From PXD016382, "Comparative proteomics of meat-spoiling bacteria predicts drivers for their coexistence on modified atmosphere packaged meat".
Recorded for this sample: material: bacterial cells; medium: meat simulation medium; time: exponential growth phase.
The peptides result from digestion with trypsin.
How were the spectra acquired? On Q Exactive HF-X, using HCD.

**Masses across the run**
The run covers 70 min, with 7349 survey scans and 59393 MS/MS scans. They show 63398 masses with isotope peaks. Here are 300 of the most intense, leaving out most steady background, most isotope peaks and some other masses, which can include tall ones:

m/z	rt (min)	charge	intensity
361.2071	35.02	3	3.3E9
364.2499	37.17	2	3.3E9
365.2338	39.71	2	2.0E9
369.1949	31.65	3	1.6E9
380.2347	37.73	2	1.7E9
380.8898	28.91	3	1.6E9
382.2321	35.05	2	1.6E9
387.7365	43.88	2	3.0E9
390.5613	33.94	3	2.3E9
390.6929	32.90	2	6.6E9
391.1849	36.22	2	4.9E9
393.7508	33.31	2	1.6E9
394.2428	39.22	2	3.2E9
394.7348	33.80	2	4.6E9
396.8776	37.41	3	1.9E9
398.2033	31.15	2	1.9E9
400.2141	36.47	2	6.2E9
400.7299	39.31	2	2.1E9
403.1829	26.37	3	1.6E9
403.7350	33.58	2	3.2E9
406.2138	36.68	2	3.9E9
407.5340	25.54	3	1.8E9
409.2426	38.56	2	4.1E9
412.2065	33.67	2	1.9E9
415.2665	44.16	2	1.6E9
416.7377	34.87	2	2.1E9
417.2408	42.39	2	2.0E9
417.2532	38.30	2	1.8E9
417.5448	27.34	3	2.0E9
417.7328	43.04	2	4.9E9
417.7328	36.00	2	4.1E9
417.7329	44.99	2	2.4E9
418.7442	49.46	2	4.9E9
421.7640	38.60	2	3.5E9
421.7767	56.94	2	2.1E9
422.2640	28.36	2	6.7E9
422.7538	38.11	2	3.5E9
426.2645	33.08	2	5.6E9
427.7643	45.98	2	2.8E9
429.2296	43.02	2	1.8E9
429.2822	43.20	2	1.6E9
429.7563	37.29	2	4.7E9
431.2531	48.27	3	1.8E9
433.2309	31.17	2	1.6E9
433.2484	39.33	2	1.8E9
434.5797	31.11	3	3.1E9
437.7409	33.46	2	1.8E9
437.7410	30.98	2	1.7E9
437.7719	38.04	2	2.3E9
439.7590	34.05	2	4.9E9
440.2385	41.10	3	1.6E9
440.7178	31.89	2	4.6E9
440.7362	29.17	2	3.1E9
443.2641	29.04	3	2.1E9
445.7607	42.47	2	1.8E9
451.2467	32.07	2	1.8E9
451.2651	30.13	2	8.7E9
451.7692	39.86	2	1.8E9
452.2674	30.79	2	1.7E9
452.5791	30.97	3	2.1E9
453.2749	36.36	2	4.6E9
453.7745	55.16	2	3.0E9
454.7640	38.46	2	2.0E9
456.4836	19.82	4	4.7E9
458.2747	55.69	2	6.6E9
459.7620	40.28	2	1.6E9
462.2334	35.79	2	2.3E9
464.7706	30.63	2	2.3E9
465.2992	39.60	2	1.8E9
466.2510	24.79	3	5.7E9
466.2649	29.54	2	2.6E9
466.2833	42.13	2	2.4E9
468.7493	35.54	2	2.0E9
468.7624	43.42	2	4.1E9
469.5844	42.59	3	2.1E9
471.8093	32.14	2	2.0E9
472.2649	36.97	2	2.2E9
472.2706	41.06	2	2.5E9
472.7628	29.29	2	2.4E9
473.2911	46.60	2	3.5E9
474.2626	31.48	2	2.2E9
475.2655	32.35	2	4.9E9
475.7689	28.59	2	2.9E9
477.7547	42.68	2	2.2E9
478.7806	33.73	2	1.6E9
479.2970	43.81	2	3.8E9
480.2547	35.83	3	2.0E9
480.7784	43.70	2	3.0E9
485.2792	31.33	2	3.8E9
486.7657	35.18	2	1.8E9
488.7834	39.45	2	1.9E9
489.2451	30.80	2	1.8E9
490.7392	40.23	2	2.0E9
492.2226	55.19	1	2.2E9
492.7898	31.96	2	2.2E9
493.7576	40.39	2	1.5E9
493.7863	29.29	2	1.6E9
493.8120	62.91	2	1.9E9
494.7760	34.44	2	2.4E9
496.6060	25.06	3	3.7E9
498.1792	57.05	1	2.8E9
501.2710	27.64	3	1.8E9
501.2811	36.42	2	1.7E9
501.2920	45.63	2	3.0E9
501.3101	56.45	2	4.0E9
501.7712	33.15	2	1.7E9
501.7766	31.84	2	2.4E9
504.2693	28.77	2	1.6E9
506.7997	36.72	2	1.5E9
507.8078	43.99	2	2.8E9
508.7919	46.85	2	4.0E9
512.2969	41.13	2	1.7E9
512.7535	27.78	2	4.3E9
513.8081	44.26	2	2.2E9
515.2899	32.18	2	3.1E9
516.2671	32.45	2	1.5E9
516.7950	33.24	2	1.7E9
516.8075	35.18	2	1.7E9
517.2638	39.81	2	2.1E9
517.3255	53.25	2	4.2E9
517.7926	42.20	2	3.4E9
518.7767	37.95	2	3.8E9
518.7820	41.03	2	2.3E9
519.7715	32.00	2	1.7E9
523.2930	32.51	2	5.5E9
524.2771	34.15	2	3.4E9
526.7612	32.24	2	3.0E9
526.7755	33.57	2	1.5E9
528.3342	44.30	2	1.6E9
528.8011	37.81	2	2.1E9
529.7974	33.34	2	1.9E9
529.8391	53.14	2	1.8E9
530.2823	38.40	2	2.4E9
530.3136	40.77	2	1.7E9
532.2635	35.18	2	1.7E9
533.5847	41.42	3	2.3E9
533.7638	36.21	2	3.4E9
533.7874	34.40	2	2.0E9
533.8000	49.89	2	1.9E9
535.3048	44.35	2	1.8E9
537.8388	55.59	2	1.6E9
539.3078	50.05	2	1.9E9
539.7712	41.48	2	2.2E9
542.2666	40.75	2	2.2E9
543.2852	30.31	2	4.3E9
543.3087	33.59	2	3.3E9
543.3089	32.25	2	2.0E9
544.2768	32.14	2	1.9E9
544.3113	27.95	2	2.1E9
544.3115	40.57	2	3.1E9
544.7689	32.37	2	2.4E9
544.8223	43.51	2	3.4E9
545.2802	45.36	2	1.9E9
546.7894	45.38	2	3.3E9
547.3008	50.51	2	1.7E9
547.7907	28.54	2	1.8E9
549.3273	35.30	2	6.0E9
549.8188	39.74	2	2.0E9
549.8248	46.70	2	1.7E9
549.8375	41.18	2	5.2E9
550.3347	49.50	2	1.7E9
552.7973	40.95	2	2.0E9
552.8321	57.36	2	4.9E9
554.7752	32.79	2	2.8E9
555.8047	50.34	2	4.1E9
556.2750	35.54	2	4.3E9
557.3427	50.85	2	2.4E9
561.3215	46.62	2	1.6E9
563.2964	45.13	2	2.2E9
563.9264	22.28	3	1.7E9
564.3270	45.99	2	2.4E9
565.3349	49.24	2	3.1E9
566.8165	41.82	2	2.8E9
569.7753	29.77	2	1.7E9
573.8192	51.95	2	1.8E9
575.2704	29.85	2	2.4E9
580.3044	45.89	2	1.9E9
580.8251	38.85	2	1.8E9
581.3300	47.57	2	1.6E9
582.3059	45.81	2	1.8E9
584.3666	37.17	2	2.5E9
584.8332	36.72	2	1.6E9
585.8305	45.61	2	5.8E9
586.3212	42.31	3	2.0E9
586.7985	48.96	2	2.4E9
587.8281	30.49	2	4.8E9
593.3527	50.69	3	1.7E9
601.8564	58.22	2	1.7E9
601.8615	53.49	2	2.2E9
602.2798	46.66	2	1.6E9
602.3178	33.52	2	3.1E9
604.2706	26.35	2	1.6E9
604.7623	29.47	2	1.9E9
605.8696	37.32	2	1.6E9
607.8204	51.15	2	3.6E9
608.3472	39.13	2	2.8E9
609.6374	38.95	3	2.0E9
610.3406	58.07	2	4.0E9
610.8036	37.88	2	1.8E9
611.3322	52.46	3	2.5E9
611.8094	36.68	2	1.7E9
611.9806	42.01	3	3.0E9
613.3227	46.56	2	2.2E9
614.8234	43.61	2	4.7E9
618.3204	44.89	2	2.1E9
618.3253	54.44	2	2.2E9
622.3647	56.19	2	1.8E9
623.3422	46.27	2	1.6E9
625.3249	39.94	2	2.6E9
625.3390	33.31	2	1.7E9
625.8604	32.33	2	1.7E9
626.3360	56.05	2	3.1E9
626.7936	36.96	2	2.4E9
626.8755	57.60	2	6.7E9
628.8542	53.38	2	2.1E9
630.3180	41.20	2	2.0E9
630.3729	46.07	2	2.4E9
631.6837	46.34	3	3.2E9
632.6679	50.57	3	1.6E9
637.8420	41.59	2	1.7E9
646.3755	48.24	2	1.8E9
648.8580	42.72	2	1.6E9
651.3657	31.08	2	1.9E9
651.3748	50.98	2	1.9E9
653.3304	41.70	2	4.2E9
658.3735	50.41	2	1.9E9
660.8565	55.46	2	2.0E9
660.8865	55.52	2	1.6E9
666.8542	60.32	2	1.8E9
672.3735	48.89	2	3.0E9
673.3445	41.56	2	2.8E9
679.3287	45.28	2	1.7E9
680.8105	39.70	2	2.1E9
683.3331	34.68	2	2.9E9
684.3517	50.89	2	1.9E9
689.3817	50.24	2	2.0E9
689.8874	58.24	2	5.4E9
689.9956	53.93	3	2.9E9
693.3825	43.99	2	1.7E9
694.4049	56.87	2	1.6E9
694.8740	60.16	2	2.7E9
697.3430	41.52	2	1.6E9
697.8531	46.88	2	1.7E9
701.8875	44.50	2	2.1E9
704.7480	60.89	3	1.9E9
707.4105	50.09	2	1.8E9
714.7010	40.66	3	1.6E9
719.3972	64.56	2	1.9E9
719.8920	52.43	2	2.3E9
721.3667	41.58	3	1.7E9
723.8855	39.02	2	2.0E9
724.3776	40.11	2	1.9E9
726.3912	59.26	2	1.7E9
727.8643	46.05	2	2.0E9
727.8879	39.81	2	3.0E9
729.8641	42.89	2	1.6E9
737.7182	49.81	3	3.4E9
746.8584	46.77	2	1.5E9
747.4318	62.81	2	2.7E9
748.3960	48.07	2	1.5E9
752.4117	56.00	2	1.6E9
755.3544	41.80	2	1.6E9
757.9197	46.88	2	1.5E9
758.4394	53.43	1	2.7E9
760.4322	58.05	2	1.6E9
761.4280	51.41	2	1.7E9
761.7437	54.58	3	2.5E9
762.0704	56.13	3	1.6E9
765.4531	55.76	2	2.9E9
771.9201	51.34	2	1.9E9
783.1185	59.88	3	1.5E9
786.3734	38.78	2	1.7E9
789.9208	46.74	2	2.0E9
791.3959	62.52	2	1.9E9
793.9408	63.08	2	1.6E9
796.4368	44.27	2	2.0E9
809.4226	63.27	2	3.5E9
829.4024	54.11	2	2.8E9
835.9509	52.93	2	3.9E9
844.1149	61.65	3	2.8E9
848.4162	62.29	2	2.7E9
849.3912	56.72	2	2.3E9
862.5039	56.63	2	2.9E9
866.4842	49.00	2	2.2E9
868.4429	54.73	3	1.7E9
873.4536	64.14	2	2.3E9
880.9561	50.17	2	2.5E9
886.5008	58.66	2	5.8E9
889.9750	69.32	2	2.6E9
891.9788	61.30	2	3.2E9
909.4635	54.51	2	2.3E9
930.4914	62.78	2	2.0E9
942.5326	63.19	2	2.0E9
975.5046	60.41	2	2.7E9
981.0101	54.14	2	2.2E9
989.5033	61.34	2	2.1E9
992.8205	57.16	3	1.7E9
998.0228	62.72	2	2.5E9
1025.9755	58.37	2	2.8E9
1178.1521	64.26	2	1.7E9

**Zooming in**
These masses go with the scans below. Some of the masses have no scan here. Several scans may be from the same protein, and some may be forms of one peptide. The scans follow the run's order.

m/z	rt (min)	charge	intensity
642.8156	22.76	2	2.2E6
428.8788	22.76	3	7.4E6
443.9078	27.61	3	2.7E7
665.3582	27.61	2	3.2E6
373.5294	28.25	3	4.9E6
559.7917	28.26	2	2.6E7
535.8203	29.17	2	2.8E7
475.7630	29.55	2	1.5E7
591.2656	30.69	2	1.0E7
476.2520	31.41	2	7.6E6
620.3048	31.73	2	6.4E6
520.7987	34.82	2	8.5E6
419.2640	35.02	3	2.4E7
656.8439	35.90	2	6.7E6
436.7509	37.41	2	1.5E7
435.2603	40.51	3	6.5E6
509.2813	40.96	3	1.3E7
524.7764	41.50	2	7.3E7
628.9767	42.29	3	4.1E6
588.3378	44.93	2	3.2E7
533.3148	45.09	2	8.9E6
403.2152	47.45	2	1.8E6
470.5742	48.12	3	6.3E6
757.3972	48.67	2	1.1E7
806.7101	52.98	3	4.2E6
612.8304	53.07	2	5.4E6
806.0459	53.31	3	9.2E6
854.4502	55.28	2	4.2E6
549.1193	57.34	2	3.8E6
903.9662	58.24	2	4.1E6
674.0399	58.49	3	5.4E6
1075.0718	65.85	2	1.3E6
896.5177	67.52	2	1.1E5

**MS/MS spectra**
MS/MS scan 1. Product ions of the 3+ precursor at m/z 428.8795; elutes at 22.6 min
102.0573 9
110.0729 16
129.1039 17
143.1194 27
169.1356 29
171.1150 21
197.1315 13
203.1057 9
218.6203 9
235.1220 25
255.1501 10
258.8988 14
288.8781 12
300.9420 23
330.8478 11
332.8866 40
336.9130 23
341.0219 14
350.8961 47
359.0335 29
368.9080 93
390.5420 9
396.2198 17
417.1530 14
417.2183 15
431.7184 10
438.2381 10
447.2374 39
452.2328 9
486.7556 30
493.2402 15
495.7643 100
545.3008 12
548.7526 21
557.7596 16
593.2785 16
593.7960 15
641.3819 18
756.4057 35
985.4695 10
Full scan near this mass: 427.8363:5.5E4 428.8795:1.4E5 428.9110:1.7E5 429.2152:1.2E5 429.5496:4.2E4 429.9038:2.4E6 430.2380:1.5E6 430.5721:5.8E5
Top candidate: VAETEEENKHV, probability 0.90
Source protein: Segregation and condensation protein B (scpB, A0AB35G0B0)
Marked peaks: 143.12: a2 | 171.12: b2 | 548.75: y9-18(2+) | 593.28: y10(2+) | 557.76: y9(2+) | 110.07: immonium H | 493.24: y8(2+) | 255.15: y2 | 985.47: y8 | 102.06: immonium E

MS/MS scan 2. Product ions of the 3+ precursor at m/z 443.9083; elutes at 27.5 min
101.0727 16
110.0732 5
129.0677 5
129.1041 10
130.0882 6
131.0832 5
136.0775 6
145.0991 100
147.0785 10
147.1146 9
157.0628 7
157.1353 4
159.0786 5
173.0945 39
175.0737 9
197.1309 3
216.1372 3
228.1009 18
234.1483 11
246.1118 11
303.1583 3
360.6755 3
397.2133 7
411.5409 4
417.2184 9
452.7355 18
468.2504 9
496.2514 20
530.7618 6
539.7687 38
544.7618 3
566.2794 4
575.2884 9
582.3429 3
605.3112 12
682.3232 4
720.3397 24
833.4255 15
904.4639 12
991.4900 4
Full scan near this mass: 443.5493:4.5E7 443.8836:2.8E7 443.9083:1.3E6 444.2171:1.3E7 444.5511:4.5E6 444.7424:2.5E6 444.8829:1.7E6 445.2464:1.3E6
Top candidate: QLQQSYVQAHK, probability 0.60 / something else, probability 0.40
Source protein: Glutamate--cysteine ligase (C122C_0014, A0ABP2B855), if the peptide is right
Marked peaks: 101.07: a1 | 147.11: y1 | 136.08: immonium Y | 130.09: y1-17 | 110.07: immonium H | 582.34: y5

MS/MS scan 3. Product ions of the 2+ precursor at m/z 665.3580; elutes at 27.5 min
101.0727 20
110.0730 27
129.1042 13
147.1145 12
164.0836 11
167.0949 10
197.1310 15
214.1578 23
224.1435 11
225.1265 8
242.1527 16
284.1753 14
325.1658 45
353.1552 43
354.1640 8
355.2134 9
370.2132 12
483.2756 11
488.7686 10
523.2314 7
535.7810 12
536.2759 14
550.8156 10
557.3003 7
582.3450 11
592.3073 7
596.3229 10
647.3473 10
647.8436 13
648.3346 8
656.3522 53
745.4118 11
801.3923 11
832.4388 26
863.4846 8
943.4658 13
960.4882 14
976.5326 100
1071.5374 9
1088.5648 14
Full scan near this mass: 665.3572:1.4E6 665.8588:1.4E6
Top candidate: QLQQSYVQAHK, probability 0.99
Source protein: Glutamate--cysteine ligase (C122C_0014, A0ABP2B855)
Marked peaks: 656.35: prec-18(2+) | 110.07: immonium H | 832.44: y7 | 214.16: a2 | 101.07: a1 | 242.15: b2 | 1088.56: y9 | 284.18: y2 | 960.49: y8 | 536.28: y9-17(2+) | 943.47: y8-17 | 129.10: y1-18 | 535.78: y9-18(2+) | 370.21: b3 | 147.11: y1 | 483.28: y4 | 582.35: y5 | 224.14: b2-18 | 745.41: y6 | 1071.54: y9-17 | 355.21: y3 | 225.13: b2-17 | 592.31: b10(2+)

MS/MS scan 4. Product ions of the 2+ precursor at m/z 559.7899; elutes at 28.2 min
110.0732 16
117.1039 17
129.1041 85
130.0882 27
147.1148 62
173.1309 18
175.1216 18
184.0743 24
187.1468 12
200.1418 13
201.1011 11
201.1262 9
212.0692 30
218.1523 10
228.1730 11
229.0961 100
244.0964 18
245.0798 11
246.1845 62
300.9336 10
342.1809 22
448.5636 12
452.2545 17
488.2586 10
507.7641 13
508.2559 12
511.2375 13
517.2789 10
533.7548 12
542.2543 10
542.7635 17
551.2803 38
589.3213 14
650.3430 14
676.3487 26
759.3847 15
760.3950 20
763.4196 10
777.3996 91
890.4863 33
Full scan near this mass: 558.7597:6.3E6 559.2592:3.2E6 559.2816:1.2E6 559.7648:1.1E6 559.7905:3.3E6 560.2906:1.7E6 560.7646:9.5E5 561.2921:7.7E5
Top candidate: NNITSHSFAK, probability 0.99
Source protein: Glutamate--cysteine ligase (C122C_0014, A0ABP2B855)
Marked peaks: 229.10: b2 | 777.40: y7 | 129.10: y1-18 | 147.11: y1 | 551.28: prec-17(2+) | 890.49: y8 | 212.07: b2-17 | 130.09: y1-17 | 676.35: y6 | 342.18: b3 | 452.25: y4 | 110.07: immonium H | 759.38: y7-18 | 589.32: y5 | 200.14: y2-18 | 201.10: a2 | 218.15: y2 | 201.13: y2-17

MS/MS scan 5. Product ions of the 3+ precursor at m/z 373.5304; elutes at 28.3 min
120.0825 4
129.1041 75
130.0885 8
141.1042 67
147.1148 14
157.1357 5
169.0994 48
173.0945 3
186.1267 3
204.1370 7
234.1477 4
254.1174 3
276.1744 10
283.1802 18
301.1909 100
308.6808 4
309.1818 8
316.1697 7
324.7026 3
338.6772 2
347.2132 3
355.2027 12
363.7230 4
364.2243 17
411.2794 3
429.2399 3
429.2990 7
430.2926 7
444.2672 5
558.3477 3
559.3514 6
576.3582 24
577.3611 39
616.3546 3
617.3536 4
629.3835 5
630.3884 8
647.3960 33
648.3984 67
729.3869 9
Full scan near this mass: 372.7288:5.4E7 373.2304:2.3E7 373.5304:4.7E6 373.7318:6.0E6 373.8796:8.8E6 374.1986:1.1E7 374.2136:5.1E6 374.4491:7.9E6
Top candidate: NNITSHSFAK, probability 0.60 / something else, probability 0.40
Source protein: Glutamate--cysteine ligase (C122C_0014, A0ABP2B855), if the peptide is right
Marked peaks: 147.11: y1 | 130.09: y1-17 | 120.08: immonium F | 338.68: y6(2+)

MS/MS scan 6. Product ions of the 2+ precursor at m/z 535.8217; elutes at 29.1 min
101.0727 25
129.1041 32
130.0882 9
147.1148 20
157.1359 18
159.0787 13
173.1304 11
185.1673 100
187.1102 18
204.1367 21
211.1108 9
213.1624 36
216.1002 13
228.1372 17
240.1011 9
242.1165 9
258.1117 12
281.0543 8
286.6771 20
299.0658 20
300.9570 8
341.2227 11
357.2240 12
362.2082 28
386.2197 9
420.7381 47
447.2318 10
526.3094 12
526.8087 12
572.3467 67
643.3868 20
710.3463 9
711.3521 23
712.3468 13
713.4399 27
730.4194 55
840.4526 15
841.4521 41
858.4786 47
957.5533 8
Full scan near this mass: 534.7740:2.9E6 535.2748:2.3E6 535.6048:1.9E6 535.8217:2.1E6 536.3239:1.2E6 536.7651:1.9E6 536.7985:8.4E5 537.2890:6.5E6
Top candidate: IVQSAPISQK, probability 0.99
Source protein: Glutamate--cysteine ligase (C122C_0014, A0ABP2B855)
Marked peaks: 185.17: a2 | 572.35: y5 | 730.42: y7 | 858.48: y8 | 420.74: y8-18(2+) | 841.45: y8-17 | 213.16: b2 | 129.10: y1-18 | 362.21: y3 | 101.07: immonium Q | 147.11: y1 | 286.68: y5(2+) | 643.39: y6 | 228.14: internal VQ | 216.10: internal QS | 159.08: internal SA | 341.22: b3 | 130.09: y1-17 | 957.55: y9

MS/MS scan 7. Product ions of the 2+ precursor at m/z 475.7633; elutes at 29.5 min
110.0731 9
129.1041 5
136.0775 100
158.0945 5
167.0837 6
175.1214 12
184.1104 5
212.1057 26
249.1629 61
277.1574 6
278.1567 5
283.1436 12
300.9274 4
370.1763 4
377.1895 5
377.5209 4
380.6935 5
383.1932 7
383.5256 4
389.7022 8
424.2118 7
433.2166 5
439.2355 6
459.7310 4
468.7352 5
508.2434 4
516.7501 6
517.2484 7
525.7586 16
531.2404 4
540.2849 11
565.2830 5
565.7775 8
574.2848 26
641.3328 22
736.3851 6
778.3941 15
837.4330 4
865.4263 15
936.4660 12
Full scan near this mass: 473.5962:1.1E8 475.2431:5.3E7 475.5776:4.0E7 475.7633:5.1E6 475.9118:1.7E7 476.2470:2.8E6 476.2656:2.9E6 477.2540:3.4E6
Top candidate: ITYNGQVR, probability 0.45 / something else, probability 0.55
Source protein: a variant or close relative of Glutamate--cysteine ligase (C122C_0014, A0ABP2B855), if the peptide is right
Marked peaks: 136.08: immonium Y | 175.12: y1 | 736.39: y6 | 158.09: y1-17 | 837.43: y7

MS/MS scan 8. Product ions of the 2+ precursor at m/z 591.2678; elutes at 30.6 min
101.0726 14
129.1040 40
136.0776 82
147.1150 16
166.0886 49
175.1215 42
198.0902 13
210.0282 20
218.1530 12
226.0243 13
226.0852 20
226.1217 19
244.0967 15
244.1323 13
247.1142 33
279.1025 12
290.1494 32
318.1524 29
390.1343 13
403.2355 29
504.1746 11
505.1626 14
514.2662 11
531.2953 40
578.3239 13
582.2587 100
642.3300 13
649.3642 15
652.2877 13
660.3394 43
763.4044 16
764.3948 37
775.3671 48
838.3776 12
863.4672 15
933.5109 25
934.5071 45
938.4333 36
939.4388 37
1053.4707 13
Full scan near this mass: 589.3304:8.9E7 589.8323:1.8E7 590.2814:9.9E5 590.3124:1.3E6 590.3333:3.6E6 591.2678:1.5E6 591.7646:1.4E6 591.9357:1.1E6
Top candidate: QDYDEQIDR, probability 0.99
Source protein: UvrABC system protein C (uvrC, A0A9Q3SVY8)
Marked peaks: 582.26: prec-18(2+) | 136.08: immonium Y | 775.37: y6 | 660.34: y5 | 175.12: y1 | 531.30: y4 | 939.44: y7 iso1 | 938.43: y7 | 290.15: y2 | 403.24: y3 | 226.09: b2-18 | 244.10: b2 | 101.07: a1 | 505.16: b4-17 | 1053.47: y8 | 642.33: y5-18 | 390.13: b3-17 | 279.10: internal DY | 504.17: b4-18 | 514.27: y4-17
Further peaks fit a co-eluting peptide: VM[Oxidation]AVNAGSSSLK/2 at m/z 590.31, with 147.12: y1 | 247.11: b2 | 318.15: b3 | 578.32: y6 | 649.36: y7 | 763.40: y8 | 933.51: y10

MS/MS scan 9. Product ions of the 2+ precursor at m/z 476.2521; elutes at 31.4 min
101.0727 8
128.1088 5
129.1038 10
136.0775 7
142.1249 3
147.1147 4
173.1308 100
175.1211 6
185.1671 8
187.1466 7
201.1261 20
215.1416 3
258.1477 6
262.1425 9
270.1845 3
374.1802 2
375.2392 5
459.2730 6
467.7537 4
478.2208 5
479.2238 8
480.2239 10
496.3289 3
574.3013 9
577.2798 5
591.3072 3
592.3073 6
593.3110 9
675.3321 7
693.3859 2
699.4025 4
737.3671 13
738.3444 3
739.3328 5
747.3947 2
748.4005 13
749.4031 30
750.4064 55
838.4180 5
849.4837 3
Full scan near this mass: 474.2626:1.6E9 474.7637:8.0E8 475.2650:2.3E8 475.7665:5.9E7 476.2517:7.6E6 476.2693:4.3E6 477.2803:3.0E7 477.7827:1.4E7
Top candidate: ITYDGQVR, probability 0.90
Source protein: Glutamate--cysteine ligase (C122C_0014, A0ABP2B855)
Marked peaks: 737.37: y6 | 574.30: y5 | 101.07: immonium Q | 187.15: a2 | 136.08: immonium Y | 175.12: y1 | 459.27: y4 | 838.42: y7 | 215.14: b2

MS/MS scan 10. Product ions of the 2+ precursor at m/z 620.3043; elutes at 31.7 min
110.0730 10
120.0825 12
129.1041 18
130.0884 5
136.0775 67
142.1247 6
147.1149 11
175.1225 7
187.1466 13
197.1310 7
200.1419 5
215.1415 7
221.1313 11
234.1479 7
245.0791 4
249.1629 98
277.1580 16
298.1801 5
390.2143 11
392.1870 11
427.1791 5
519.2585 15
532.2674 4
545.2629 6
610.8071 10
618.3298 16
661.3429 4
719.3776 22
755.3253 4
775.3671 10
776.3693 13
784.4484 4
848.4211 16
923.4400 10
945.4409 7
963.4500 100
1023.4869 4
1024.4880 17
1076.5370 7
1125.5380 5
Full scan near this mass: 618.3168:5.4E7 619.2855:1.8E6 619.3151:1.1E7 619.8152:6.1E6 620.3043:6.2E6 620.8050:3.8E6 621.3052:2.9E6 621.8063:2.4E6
Top candidate: YIDETVESQR, probability 0.99
Source protein: UvrABC system protein C (uvrC, A0A9Q3SVY8)
Marked peaks: 963.45: y8 | 249.16: a2 | 136.08: immonium Y | 719.38: y6 | 848.42: y7 | 618.33: y5 | 277.16: b2 | 519.26: y4 | 392.19: b3 | 390.21: y3 | 1076.54: y9 | 945.44: y8-18 | 175.12: y1 | 245.08: internal DE

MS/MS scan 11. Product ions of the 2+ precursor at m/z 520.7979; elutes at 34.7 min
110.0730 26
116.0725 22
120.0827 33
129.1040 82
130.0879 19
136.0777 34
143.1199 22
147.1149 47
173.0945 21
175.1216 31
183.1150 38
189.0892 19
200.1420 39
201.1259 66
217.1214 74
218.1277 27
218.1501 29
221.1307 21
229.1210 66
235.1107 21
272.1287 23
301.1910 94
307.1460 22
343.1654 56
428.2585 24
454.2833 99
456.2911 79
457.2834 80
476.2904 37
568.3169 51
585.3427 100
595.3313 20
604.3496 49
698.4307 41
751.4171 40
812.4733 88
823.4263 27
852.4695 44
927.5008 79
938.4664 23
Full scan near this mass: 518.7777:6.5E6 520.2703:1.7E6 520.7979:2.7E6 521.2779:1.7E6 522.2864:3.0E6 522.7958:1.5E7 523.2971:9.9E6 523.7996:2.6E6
Top candidate: LDNIQGVGPK, probability 0.99
Source protein: UvrABC system protein C (uvrC, A0A9Q3SVY8)
Marked peaks: 585.34: y6 | 301.19: y3 | 812.47: y8 | 129.10: y1-18 | 457.28: y5 | 927.50: y9 | 229.12: b2 | 201.13: a2 | 343.17: b3 | 568.32: y6-17 | 147.11: y1 | 698.43: y7 | 130.09: y1-17

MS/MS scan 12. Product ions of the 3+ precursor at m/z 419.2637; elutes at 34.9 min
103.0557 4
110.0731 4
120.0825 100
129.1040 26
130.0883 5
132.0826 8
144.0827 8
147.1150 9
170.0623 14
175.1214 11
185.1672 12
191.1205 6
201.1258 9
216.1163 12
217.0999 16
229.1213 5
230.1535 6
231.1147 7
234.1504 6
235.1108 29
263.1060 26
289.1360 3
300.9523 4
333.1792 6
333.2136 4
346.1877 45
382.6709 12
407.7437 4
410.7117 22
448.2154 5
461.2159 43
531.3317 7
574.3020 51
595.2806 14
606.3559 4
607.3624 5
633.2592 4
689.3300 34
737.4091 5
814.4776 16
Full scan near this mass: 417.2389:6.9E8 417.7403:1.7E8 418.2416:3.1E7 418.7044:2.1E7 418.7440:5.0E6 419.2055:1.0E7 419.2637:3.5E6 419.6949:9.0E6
Top candidate: LVTKPELGATVK, probability 0.60 / something else, probability 0.40
Source protein: Segregation and condensation protein B (scpB, A0AB35G0B0), if the peptide is right
Marked peaks: 814.48: y8 | 185.17: a2 | 201.13: y4-17(2+) | 147.12: y1 | 130.09: y1-17 | 407.74: y8(2+)

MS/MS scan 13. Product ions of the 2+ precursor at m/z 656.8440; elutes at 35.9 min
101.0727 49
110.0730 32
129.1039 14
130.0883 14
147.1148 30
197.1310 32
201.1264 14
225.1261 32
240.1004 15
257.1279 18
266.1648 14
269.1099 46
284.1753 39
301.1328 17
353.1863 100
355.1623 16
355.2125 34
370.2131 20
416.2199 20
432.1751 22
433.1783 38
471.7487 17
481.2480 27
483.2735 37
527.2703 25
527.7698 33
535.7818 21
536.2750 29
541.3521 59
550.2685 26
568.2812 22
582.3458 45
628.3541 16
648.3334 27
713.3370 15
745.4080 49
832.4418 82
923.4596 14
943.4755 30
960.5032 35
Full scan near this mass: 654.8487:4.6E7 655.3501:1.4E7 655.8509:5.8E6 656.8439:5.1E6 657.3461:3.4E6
Relative to scan 3, the neutral mass is about 17.03 Da lighter. The peaks in common include scan 3's y1, y2, y3, y4, y5, y6, y7 and y8. Moved by the same mass: that scan's b2 to 225.13, b3 to 353.19.
Top candidate: [Gln->pyro-Glu]-QLQQSYVQAHK, probability 0.99
Source protein: Glutamate--cysteine ligase (C122C_0014, A0ABP2B855)
Marked peaks: 353.19: b3 | 832.44: y7 | 101.07: immonium Q | 745.41: y6 | 582.35: y5 | 284.18: y2 | 483.27: y4 | 960.50: y8 | 355.21: y3 | 225.13: b2 | 197.13: a2 | 110.07: immonium H | 943.48: y8-17 | 147.11: y1 | 536.28: y9-17(2+) | 648.33: prec-17(2+) | 481.25: b4 | 550.27: b5-18 | 568.28: b5 | 535.78: y9-18(2+) | 370.21: internal LQQ | 257.13: internal QQ | 471.75: y8-18(2+) | 713.34: b6-18 | 129.10: y1-18 | 130.09: y1-17 | 266.16: y2-18

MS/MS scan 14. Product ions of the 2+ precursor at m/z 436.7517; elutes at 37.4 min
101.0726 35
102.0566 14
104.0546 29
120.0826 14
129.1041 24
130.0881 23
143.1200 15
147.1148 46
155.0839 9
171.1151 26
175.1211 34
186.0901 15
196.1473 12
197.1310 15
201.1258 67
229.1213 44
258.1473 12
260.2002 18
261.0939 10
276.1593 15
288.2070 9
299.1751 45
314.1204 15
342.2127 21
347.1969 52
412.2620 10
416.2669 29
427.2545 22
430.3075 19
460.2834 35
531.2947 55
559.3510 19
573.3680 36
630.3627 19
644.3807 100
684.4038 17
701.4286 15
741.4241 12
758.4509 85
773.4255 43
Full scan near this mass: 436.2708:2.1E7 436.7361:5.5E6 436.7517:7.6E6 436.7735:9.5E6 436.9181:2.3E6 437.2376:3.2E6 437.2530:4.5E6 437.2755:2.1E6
Top candidate: VEIDQIR, probability 0.99
Source protein: Segregation and condensation protein B (scpB, A0AB35G0B0)
Marked peaks: 644.38: y5 | 201.13: a2 | 531.29: y4 | 229.12: b2 | 773.43: y6 | 101.07: immonium Q | 175.12: y1 | 416.27: y3 | 102.06: immonium E | 288.21: y2
Further peaks fit a co-eluting peptide: LGQIIAEK/2 at m/z 436.27, with 147.11: y1 | 171.12: b2 | 276.16: y2 | 299.18: b3 | 347.20: y3 | 412.26: b4 | 460.28: y4 | 573.37: y5 | 701.43: y6 | 758.45: y7

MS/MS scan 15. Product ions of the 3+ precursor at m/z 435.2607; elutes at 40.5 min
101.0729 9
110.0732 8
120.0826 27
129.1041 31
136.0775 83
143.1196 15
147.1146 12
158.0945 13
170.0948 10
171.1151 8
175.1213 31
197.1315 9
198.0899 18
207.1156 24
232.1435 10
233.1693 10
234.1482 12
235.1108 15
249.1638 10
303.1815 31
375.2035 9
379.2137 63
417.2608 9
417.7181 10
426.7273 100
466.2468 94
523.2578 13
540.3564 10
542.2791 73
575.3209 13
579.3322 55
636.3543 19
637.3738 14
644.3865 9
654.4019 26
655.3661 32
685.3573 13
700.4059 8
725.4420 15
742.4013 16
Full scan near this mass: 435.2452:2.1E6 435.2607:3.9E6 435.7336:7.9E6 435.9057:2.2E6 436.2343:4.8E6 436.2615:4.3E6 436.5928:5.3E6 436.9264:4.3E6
Top candidate: KIALNNALYAGR, probability 0.99
Source protein: Glutamate--cysteine ligase (C122C_0014, A0ABP2B855)
Marked peaks: 466.25: y4 | 136.08: immonium Y | 579.33: y5 | 303.18: y3 | 175.12: y1 | 654.40: b6 | 725.44: b7 | 637.37: b6-17 | 158.09: y1-17 | 232.14: y2 | 540.36: b5
Further peaks fit a co-eluting peptide: QSIYGFR/2 at m/z 435.73, with 379.21: y3 | 542.28: y4 | 655.37: y5 | 742.40: y6

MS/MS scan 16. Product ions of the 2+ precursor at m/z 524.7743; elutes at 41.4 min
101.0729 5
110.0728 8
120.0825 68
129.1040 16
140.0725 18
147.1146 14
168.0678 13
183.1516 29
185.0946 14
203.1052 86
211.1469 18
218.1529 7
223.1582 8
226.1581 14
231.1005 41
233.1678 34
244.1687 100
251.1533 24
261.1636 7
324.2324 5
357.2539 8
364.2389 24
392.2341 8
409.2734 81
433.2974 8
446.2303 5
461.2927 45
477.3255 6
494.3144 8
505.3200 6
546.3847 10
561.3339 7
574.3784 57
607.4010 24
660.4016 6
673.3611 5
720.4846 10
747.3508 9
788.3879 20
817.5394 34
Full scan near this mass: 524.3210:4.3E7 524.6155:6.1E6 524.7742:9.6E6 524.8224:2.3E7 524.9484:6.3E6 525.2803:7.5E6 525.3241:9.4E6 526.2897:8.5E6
Top candidate: not identified

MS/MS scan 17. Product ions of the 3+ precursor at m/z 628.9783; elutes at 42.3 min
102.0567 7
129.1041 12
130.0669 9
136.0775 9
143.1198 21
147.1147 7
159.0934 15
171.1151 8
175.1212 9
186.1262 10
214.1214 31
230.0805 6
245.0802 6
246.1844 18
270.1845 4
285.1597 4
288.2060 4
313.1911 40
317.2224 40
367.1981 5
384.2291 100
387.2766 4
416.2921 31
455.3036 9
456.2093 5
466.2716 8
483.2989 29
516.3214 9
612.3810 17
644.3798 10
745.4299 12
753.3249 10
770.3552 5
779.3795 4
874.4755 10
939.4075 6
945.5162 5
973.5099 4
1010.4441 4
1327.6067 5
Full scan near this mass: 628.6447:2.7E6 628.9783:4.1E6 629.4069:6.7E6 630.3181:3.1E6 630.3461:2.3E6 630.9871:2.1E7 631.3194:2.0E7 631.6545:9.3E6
Top candidate: SVNHADEWAETQEVIR picked at isotope +1, probability 0.99
Source protein: UvrABC system protein C (uvrC, A0A9Q3SVY8)
Marked peaks: 159.09: immonium W | 745.43: y6 | 753.32: b7 | 644.38: y5 | 874.48: y7 | 175.12: y1 | 516.32: y4 | 102.06: immonium E | 939.41: b8 | 945.52: y8 | 288.21: y2 | 387.28: y3 | 1010.44: b9

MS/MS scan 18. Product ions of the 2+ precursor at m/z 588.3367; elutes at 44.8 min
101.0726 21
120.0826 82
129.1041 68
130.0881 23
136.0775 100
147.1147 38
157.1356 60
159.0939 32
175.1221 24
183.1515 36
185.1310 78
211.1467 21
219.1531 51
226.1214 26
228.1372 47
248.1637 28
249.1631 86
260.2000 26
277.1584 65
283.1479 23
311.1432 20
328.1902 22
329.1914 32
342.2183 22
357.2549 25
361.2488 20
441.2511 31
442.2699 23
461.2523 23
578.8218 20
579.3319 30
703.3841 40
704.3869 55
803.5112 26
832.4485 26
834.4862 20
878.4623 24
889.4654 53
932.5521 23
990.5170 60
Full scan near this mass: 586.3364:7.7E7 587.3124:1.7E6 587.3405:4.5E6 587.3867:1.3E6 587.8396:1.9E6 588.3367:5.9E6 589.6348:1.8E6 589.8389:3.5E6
Top candidate: IALNNALYAGR, probability 0.50 / something else, probability 0.50
Source protein: Glutamate--cysteine ligase (C122C_0014, A0ABP2B855), if the peptide is right
Marked peaks: 136.08: immonium Y | 185.13: b2 | 157.14: a2 | 579.33: y5 | 878.46: y8 | 175.12: y1

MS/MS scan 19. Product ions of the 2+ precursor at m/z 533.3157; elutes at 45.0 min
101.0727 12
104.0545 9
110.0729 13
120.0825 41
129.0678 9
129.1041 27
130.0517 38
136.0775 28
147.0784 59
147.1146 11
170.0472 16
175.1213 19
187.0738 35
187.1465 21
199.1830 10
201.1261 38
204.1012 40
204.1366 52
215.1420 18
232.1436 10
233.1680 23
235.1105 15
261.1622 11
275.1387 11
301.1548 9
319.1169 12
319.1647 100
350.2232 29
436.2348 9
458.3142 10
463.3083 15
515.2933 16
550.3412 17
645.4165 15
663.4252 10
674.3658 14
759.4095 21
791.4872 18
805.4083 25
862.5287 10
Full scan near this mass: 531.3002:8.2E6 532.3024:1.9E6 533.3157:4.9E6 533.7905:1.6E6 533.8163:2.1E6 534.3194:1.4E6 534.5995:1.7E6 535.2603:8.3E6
Top candidate: VIHLSLQAGQ, probability 0.99
Source protein: UvrABC system protein C (uvrC, A0A9Q3SVY8)
Marked peaks: 147.08: y1 | 204.10: y2 | 130.05: y1-17 | 187.07: y2-17 | 350.22: b3 | 791.49: b7 | 550.34: b5 | 463.31: b4 | 645.42: b6-18 | 110.07: immonium H | 101.07: immonium Q | 275.14: y3 | 663.43: b6 | 862.53: b8 | 129.07: y1-18

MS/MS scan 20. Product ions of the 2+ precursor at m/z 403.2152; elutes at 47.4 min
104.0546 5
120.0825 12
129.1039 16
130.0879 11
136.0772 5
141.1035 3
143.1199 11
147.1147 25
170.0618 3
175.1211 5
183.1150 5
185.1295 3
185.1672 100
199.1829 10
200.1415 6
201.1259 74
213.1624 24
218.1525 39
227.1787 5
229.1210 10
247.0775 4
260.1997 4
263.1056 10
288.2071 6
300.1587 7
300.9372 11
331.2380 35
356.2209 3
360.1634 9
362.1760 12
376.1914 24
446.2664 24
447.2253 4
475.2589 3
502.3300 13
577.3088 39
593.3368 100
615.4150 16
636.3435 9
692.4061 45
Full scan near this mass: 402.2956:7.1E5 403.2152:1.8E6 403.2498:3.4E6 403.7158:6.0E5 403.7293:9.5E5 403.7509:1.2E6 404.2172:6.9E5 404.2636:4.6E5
Top candidate: DLMDLAK, probability 0.99
Source protein: UvrABC system protein C (uvrC, A0A9Q3SVY8)
Marked peaks: 201.13: a2 | 577.31: y5 | 218.15: y2 | 331.24: y3 | 147.11: y1 | 446.27: y4 | 129.10: y1-18 | 130.09: y1-17 | 229.12: b2 | 360.16: b3 | 300.16: internal DLA | 200.14: y2-18 | 104.05: immonium M

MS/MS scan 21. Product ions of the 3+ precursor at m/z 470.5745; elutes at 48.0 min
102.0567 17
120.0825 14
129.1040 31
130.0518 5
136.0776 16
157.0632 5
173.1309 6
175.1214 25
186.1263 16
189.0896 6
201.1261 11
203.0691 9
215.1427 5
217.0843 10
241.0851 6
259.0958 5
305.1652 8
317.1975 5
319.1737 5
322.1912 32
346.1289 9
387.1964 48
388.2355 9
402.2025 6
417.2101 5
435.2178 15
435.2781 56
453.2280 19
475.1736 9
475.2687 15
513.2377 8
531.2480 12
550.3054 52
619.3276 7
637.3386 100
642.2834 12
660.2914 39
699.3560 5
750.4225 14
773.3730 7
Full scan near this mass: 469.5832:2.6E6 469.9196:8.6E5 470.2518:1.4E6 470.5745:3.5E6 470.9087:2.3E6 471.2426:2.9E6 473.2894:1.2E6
Top candidate: EVSTNTAMIQTSK, probability 0.35 / something else, probability 0.65
Marked peaks: 102.06: a1 | 531.25: b5 | 201.13: a2 | 513.24: b5-18

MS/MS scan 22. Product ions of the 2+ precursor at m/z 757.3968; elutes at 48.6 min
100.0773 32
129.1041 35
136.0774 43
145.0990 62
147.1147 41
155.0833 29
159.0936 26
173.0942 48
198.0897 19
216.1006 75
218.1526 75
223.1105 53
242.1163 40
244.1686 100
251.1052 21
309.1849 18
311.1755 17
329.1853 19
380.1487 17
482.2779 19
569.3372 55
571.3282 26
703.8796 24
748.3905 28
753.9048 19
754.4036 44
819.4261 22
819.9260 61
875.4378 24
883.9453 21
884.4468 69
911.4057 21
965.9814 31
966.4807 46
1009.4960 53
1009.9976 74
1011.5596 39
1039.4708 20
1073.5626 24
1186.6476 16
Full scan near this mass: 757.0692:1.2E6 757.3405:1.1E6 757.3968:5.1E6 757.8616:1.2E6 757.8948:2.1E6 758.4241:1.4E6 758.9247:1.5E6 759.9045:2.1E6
Top candidate: QSTWSQNLPDIPK, probability 0.90
Source protein: Glutamate--cysteine ligase (C122C_0014, A0ABP2B855)
Marked peaks: 244.17: y2 | 216.10: b2 | 569.34: y5 | 147.11: y1 | 1011.56: y9 | 129.10: y1-18 | 748.39: prec-18(2+) | 159.09: immonium W | 198.09: b2-18
Further peaks fit a co-eluting peptide: NTIIFAFHPQAQK/2 at m/z 757.92, with 329.19: b3 | 571.33: y5 | 1073.56: y9 | 1186.65: y10

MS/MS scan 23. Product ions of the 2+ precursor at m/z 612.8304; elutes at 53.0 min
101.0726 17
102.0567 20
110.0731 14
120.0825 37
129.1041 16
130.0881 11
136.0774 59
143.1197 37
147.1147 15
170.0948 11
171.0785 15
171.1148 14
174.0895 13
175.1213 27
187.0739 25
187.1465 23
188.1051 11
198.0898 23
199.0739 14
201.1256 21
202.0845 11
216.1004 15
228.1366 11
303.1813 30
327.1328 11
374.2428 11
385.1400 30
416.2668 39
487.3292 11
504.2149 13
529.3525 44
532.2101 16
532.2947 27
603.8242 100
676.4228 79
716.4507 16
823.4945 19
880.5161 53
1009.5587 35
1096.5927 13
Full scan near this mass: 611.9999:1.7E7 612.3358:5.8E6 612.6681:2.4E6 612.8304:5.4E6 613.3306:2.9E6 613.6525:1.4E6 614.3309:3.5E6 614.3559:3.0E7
Top candidate: QSEGFFLIQR, probability 0.99
Source protein: UvrABC system protein C (uvrC, A0A9Q3SVY8)
Marked peaks: 603.82: prec-18(2+) | 676.42: y5 | 880.52: y7 | 529.35: y4 | 416.27: y3 | 120.08: immonium F | 1009.56: y8 | 385.14: b4-17 | 303.18: y2 | 175.12: y1 | 187.07: internal EG | 198.09: b2-18 | 102.06: immonium E | 823.49: y6 | 101.07: a1 | 532.21: b5-17 | 216.10: b2 | 199.07: b2-17 | 1096.59: y9 | 188.11: a2 | 327.13: b3-18

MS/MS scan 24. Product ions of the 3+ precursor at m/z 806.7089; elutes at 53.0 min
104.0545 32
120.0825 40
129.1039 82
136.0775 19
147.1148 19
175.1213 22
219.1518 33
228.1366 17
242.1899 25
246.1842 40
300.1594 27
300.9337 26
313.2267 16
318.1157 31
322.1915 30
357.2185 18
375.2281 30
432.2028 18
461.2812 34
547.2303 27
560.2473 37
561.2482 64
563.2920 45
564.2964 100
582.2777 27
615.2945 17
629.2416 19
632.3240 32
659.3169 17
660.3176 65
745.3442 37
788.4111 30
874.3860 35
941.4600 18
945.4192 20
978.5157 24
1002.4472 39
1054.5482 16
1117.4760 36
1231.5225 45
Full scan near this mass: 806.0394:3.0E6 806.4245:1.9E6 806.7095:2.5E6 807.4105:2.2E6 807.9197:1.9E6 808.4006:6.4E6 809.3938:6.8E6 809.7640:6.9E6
Top candidate: LKAPGNMNDLMNN[Deamidated]GAEYMEFR picked at isotope +2, probability 0.90
Source protein: Glutamate--cysteine ligase (C122C_0014, A0ABP2B855)
Marked peaks: 1231.52: y10 | 120.08: immonium F | 1002.45: y8 | 745.34: y5 | 1117.48: y9 | 874.39: y6 | 104.05: immonium M | 322.19: y2 | 582.28: y4 | 242.19: b2 | 175.12: y1 | 945.42: y7 | 136.08: immonium Y | 629.24: internal PGNMND | 941.46: b9 | 313.23: b3 | 1054.55: b10

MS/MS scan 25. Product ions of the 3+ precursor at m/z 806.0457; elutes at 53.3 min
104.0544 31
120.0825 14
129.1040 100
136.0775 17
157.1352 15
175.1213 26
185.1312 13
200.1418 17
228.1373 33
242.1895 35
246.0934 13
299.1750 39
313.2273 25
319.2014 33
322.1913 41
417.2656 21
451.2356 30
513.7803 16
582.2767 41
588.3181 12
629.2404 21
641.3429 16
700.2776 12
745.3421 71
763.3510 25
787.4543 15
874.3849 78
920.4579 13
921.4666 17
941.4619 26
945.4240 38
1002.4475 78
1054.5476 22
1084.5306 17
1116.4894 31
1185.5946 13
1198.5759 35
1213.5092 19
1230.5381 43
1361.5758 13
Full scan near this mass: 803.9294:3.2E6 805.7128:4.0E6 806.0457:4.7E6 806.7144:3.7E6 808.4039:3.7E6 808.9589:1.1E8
Top candidate: LKAPGNMNDLMNNGAEYMEFR picked at isotope +1, probability 0.99
Source protein: Glutamate--cysteine ligase (C122C_0014, A0ABP2B855)
Marked peaks: 874.38: y6 | 1002.45: y8 | 745.34: y5 | 1230.54: y10 | 322.19: y2 | 582.28: y4 | 945.42: y7 | 242.19: b2 | 1116.49: y9 | 104.05: immonium M | 451.24: y3 | 941.46: b9 | 175.12: y1 | 313.23: b3 | 1054.55: b10 | 629.24: internal PGNMND | 1213.51: y10-17 | 200.14: internal KA | 136.08: immonium Y | 120.08: immonium F | 1185.59: b11 | 246.09: internal NM | 1361.58: y11

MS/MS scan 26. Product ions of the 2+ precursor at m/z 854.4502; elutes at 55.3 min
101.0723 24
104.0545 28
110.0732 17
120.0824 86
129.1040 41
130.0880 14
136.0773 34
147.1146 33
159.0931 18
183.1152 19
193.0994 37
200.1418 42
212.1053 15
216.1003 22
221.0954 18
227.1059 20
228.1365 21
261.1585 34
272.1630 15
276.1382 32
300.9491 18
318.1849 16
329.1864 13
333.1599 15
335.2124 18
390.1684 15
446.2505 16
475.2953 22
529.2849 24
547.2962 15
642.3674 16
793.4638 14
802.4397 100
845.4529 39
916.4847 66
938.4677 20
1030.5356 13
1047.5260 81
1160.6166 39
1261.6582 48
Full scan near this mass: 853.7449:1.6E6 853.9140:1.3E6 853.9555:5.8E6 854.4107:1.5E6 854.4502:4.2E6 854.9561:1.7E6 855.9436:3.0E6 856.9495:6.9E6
Top candidate: LGFQTLMNPTENTLK picked at isotope +1, probability 0.99
Source protein: Glutamate--cysteine ligase (C122C_0014, A0ABP2B855)
Marked peaks: 802.44: y7 | 120.08: immonium F | 1047.53: y9 | 916.48: y8 | 1261.66: y11 | 129.10: y1-18 | 1160.62: y10 | 147.11: y1 | 276.14: internal FQ | 104.05: immonium M | 101.07: immonium Q | 529.28: b5-18 | 216.10: internal NT | 475.30: y4 | 642.37: b6-18 | 318.18: b3 | 547.30: b5 | 212.11: internal NP | 333.16: internal GFQ | 130.09: y1-17 | 329.19: internal NTL

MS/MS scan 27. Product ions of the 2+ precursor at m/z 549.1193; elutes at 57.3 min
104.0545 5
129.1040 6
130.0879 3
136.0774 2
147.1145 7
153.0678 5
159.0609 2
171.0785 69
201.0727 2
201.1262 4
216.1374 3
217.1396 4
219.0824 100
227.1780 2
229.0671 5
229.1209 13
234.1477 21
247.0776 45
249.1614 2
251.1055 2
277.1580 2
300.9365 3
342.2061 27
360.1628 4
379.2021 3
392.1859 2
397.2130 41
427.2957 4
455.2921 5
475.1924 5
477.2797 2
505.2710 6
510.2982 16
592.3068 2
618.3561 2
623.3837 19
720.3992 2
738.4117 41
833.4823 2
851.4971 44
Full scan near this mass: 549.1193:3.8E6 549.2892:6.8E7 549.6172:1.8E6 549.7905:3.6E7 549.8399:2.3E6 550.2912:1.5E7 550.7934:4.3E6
Top candidate: no peptide assigned

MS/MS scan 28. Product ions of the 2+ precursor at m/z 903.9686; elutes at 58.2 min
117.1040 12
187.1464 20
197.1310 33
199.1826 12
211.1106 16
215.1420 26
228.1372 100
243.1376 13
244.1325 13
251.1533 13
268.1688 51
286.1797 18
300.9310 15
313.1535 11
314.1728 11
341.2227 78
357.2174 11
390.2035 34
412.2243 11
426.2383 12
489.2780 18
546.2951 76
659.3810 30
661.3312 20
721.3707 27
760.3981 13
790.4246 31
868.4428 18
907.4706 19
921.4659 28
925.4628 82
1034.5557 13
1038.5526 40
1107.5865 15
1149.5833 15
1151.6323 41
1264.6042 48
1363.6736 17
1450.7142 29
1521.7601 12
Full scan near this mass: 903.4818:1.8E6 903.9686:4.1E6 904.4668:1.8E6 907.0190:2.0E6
Top candidate: ITAASVDDLMMIGVNEK, probability 0.99
Source protein: UvrABC system protein C (uvrC, A0A9Q3SVY8)
Marked peaks: 546.30: y5 | 268.17: b3-18 | 1264.60: y11 | 390.20: y3 | 197.13: b2-18 | 790.42: y7 | 659.38: y6 | 1450.71: y13 | 921.47: y8 | 215.14: b2 | 187.15: a2 | 868.44: b9-18 | 286.18: b3 | 489.28: y4 | 1363.67: y12 | 1149.58: y10 | 244.13: internal TAA | 1034.56: y9 | 1521.76: y14 | 426.24: b5-18 | 357.22: b4

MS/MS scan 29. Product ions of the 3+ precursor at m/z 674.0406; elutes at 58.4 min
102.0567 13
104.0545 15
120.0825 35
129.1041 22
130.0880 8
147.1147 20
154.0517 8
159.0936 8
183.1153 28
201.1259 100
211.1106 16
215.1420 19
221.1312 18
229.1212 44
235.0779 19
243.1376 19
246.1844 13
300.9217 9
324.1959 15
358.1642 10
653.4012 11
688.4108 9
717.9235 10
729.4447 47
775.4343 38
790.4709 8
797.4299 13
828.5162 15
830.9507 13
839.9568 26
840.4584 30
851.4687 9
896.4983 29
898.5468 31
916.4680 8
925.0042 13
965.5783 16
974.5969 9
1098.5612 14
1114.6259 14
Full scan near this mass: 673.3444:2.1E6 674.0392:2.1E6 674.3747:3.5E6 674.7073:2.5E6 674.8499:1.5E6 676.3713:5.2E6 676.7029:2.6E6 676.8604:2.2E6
Top candidate: EVLEDELNLHVPIAAMVK, probability 0.99
Source protein: UvrABC system protein C (uvrC, A0A9Q3SVY8)
Marked peaks: 201.13: a2 | 729.44: y7 | 229.12: b2 | 775.43: y14(2+) | 840.46: y15(2+) iso1 | 896.50: y16(2+) | 839.96: y15(2+) | 129.10: y1-18 | 147.11: y1 | 243.14: internal LE | 215.14: internal LE-28 | 965.58: y9 | 211.11: b2-18 | 104.05: immonium M | 324.20: b3-18 | 828.52: y8 | 830.95: y15-18(2+) | 102.06: a1 | 246.18: y2 | 653.40: y12(2+) | 717.92: y13(2+) | 358.16: internal LED | 130.09: y1-17

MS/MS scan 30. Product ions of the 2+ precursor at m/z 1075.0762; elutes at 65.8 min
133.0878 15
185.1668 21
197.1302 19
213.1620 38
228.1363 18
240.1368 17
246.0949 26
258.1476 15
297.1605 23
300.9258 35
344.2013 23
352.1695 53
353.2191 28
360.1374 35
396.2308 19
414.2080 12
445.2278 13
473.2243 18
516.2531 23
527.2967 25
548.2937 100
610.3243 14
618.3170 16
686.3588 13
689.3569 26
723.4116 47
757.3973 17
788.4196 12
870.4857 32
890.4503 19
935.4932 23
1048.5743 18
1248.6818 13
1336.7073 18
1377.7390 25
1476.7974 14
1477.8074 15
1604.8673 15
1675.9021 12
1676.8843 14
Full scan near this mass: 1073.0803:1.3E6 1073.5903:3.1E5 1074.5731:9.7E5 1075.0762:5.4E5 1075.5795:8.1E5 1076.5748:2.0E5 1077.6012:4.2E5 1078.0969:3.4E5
Top candidate: MNNLAQVESLLFVAGDEGIK picked at isotope +1, probability 0.90
Marked peaks: 360.14: b3 | 689.36: y7 | 246.09: b2 | 1377.74: y13 | 935.49: y9 | 473.22: b4 | 1048.57: y10 | 228.14: internal VAG | 618.32: y6 | 1477.81: y14 iso1 | 1604.87: y15 | 1476.80: y14 | 1248.68: y12 | 445.23: a4 | 788.42: y8 | 1675.90: y16

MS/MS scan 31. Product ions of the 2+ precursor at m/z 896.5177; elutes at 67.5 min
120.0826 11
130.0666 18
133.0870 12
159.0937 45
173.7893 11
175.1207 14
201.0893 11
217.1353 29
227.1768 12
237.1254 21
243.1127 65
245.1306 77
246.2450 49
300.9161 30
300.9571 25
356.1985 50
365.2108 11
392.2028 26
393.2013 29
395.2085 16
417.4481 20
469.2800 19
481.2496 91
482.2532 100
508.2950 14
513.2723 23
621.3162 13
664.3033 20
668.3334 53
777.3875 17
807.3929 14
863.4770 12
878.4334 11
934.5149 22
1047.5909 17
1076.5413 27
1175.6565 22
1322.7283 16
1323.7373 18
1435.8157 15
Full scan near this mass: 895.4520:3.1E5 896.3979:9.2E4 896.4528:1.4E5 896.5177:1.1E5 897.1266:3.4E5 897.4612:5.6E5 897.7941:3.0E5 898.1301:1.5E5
Top candidate: NQLLFQIAQQVIGYR picked at isotope +1, probability 0.99
Source protein: Glutamate--cysteine ligase (C122C_0014, A0ABP2B855)
Marked peaks: 243.11: b2 | 356.20: b3 | 1175.66: y10 | 934.51: y8 | 469.28: b4 | 1323.74: y11 iso1 | 1047.59: y9 | 395.21: y3 | 1322.73: y11 | 1435.82: y12 | 508.30: y4 | 175.12: y1 | 863.48: y7 | 120.08: immonium F

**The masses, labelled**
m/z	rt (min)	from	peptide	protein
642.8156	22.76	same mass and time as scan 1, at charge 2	VAETEEENKHV	scpB
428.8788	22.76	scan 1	VAETEEENKHV	scpB
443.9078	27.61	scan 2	QLQQSYVQAHK (uncertain)	Glutamate--cysteine ligase (A0ABP2B855), if the peptide is right
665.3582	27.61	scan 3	QLQQSYVQAHK	Glutamate--cysteine ligase (A0ABP2B855)
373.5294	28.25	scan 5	NNITSHSFAK (uncertain)	Glutamate--cysteine ligase (A0ABP2B855), if the peptide is right
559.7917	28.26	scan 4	NNITSHSFAK	Glutamate--cysteine ligase (A0ABP2B855)
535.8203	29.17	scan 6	IVQSAPISQK	Glutamate--cysteine ligase (A0ABP2B855)
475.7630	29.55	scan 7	ITYNGQVR (only a guess)	a variant or close relative of Glutamate--cysteine ligase (A0ABP2B855), if the peptide is right
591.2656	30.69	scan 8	QDYDEQIDR	uvrC
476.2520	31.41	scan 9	ITYDGQVR	Glutamate--cysteine ligase (A0ABP2B855)
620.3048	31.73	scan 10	YIDETVESQR	uvrC
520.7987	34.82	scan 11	LDNIQGVGPK	uvrC
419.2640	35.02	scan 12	LVTKPELGATVK (uncertain)	scpB, if the peptide is right
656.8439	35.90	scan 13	[Gln->pyro-Glu]-QLQQSYVQAHK	Glutamate--cysteine ligase (A0ABP2B855)
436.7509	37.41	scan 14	VEIDQIR	scpB
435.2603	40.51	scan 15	KIALNNALYAGR	Glutamate--cysteine ligase (A0ABP2B855)
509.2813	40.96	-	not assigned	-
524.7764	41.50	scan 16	not assigned	-
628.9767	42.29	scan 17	SVNHADEWAETQEVIR picked at isotope +1	uvrC
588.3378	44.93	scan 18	IALNNALYAGR (uncertain)	Glutamate--cysteine ligase (A0ABP2B855), if the peptide is right
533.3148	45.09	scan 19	VIHLSLQAGQ	uvrC
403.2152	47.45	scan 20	DLMDLAK	uvrC
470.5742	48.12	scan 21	EVSTNTAMIQTSK (only a guess)	-
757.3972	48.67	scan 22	QSTWSQNLPDIPK	Glutamate--cysteine ligase (A0ABP2B855)
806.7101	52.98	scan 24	LKAPGNMNDLMNN[Deamidated]GAEYMEFR picked at isotope +2	Glutamate--cysteine ligase (A0ABP2B855)
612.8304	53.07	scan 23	QSEGFFLIQR	uvrC
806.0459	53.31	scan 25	LKAPGNMNDLMNNGAEYMEFR picked at isotope +1	Glutamate--cysteine ligase (A0ABP2B855)
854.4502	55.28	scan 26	LGFQTLMNPTENTLK picked at isotope +1	Glutamate--cysteine ligase (A0ABP2B855)
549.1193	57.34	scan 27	not assigned	-
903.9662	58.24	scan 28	ITAASVDDLMMIGVNEK	uvrC
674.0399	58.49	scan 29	EVLEDELNLHVPIAAMVK	uvrC
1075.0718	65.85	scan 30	MNNLAQVESLLFVAGDEGIK picked at isotope +1	-
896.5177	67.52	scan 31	NQLLFQIAQQVIGYR picked at isotope +1	Glutamate--cysteine ligase (A0ABP2B855)

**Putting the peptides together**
- Scans 1 and 14: 2 peptides of Segregation and condensation protein B (scpB, A0AB35G0B0). These scans cover residues 107-113 and 190-200 of its 200 residues. Scan 12 may belong here too.
- Scans 3, 4, 6, 9, 13, 15, 22, 24, 25, 26 and 31: 9 peptides of Glutamate--cysteine ligase (C122C_0014, A0ABP2B855). These scans cover residues 7-18, 161-185, 266-286, 362-371 and 422-468 of its 480 residues. Scans 2, 5, 7 and 18 may belong here too.
- Scans 8, 10, 11, 17, 19, 20, 23, 28 and 29: 9 peptides of UvrABC system protein C (uvrC, A0A9Q3SVY8). These scans cover residues 182-190, 231-240, 339-345, 422-437, 468-485, 508-517, 543-552, 567-583 and 587-596 of its 596 residues.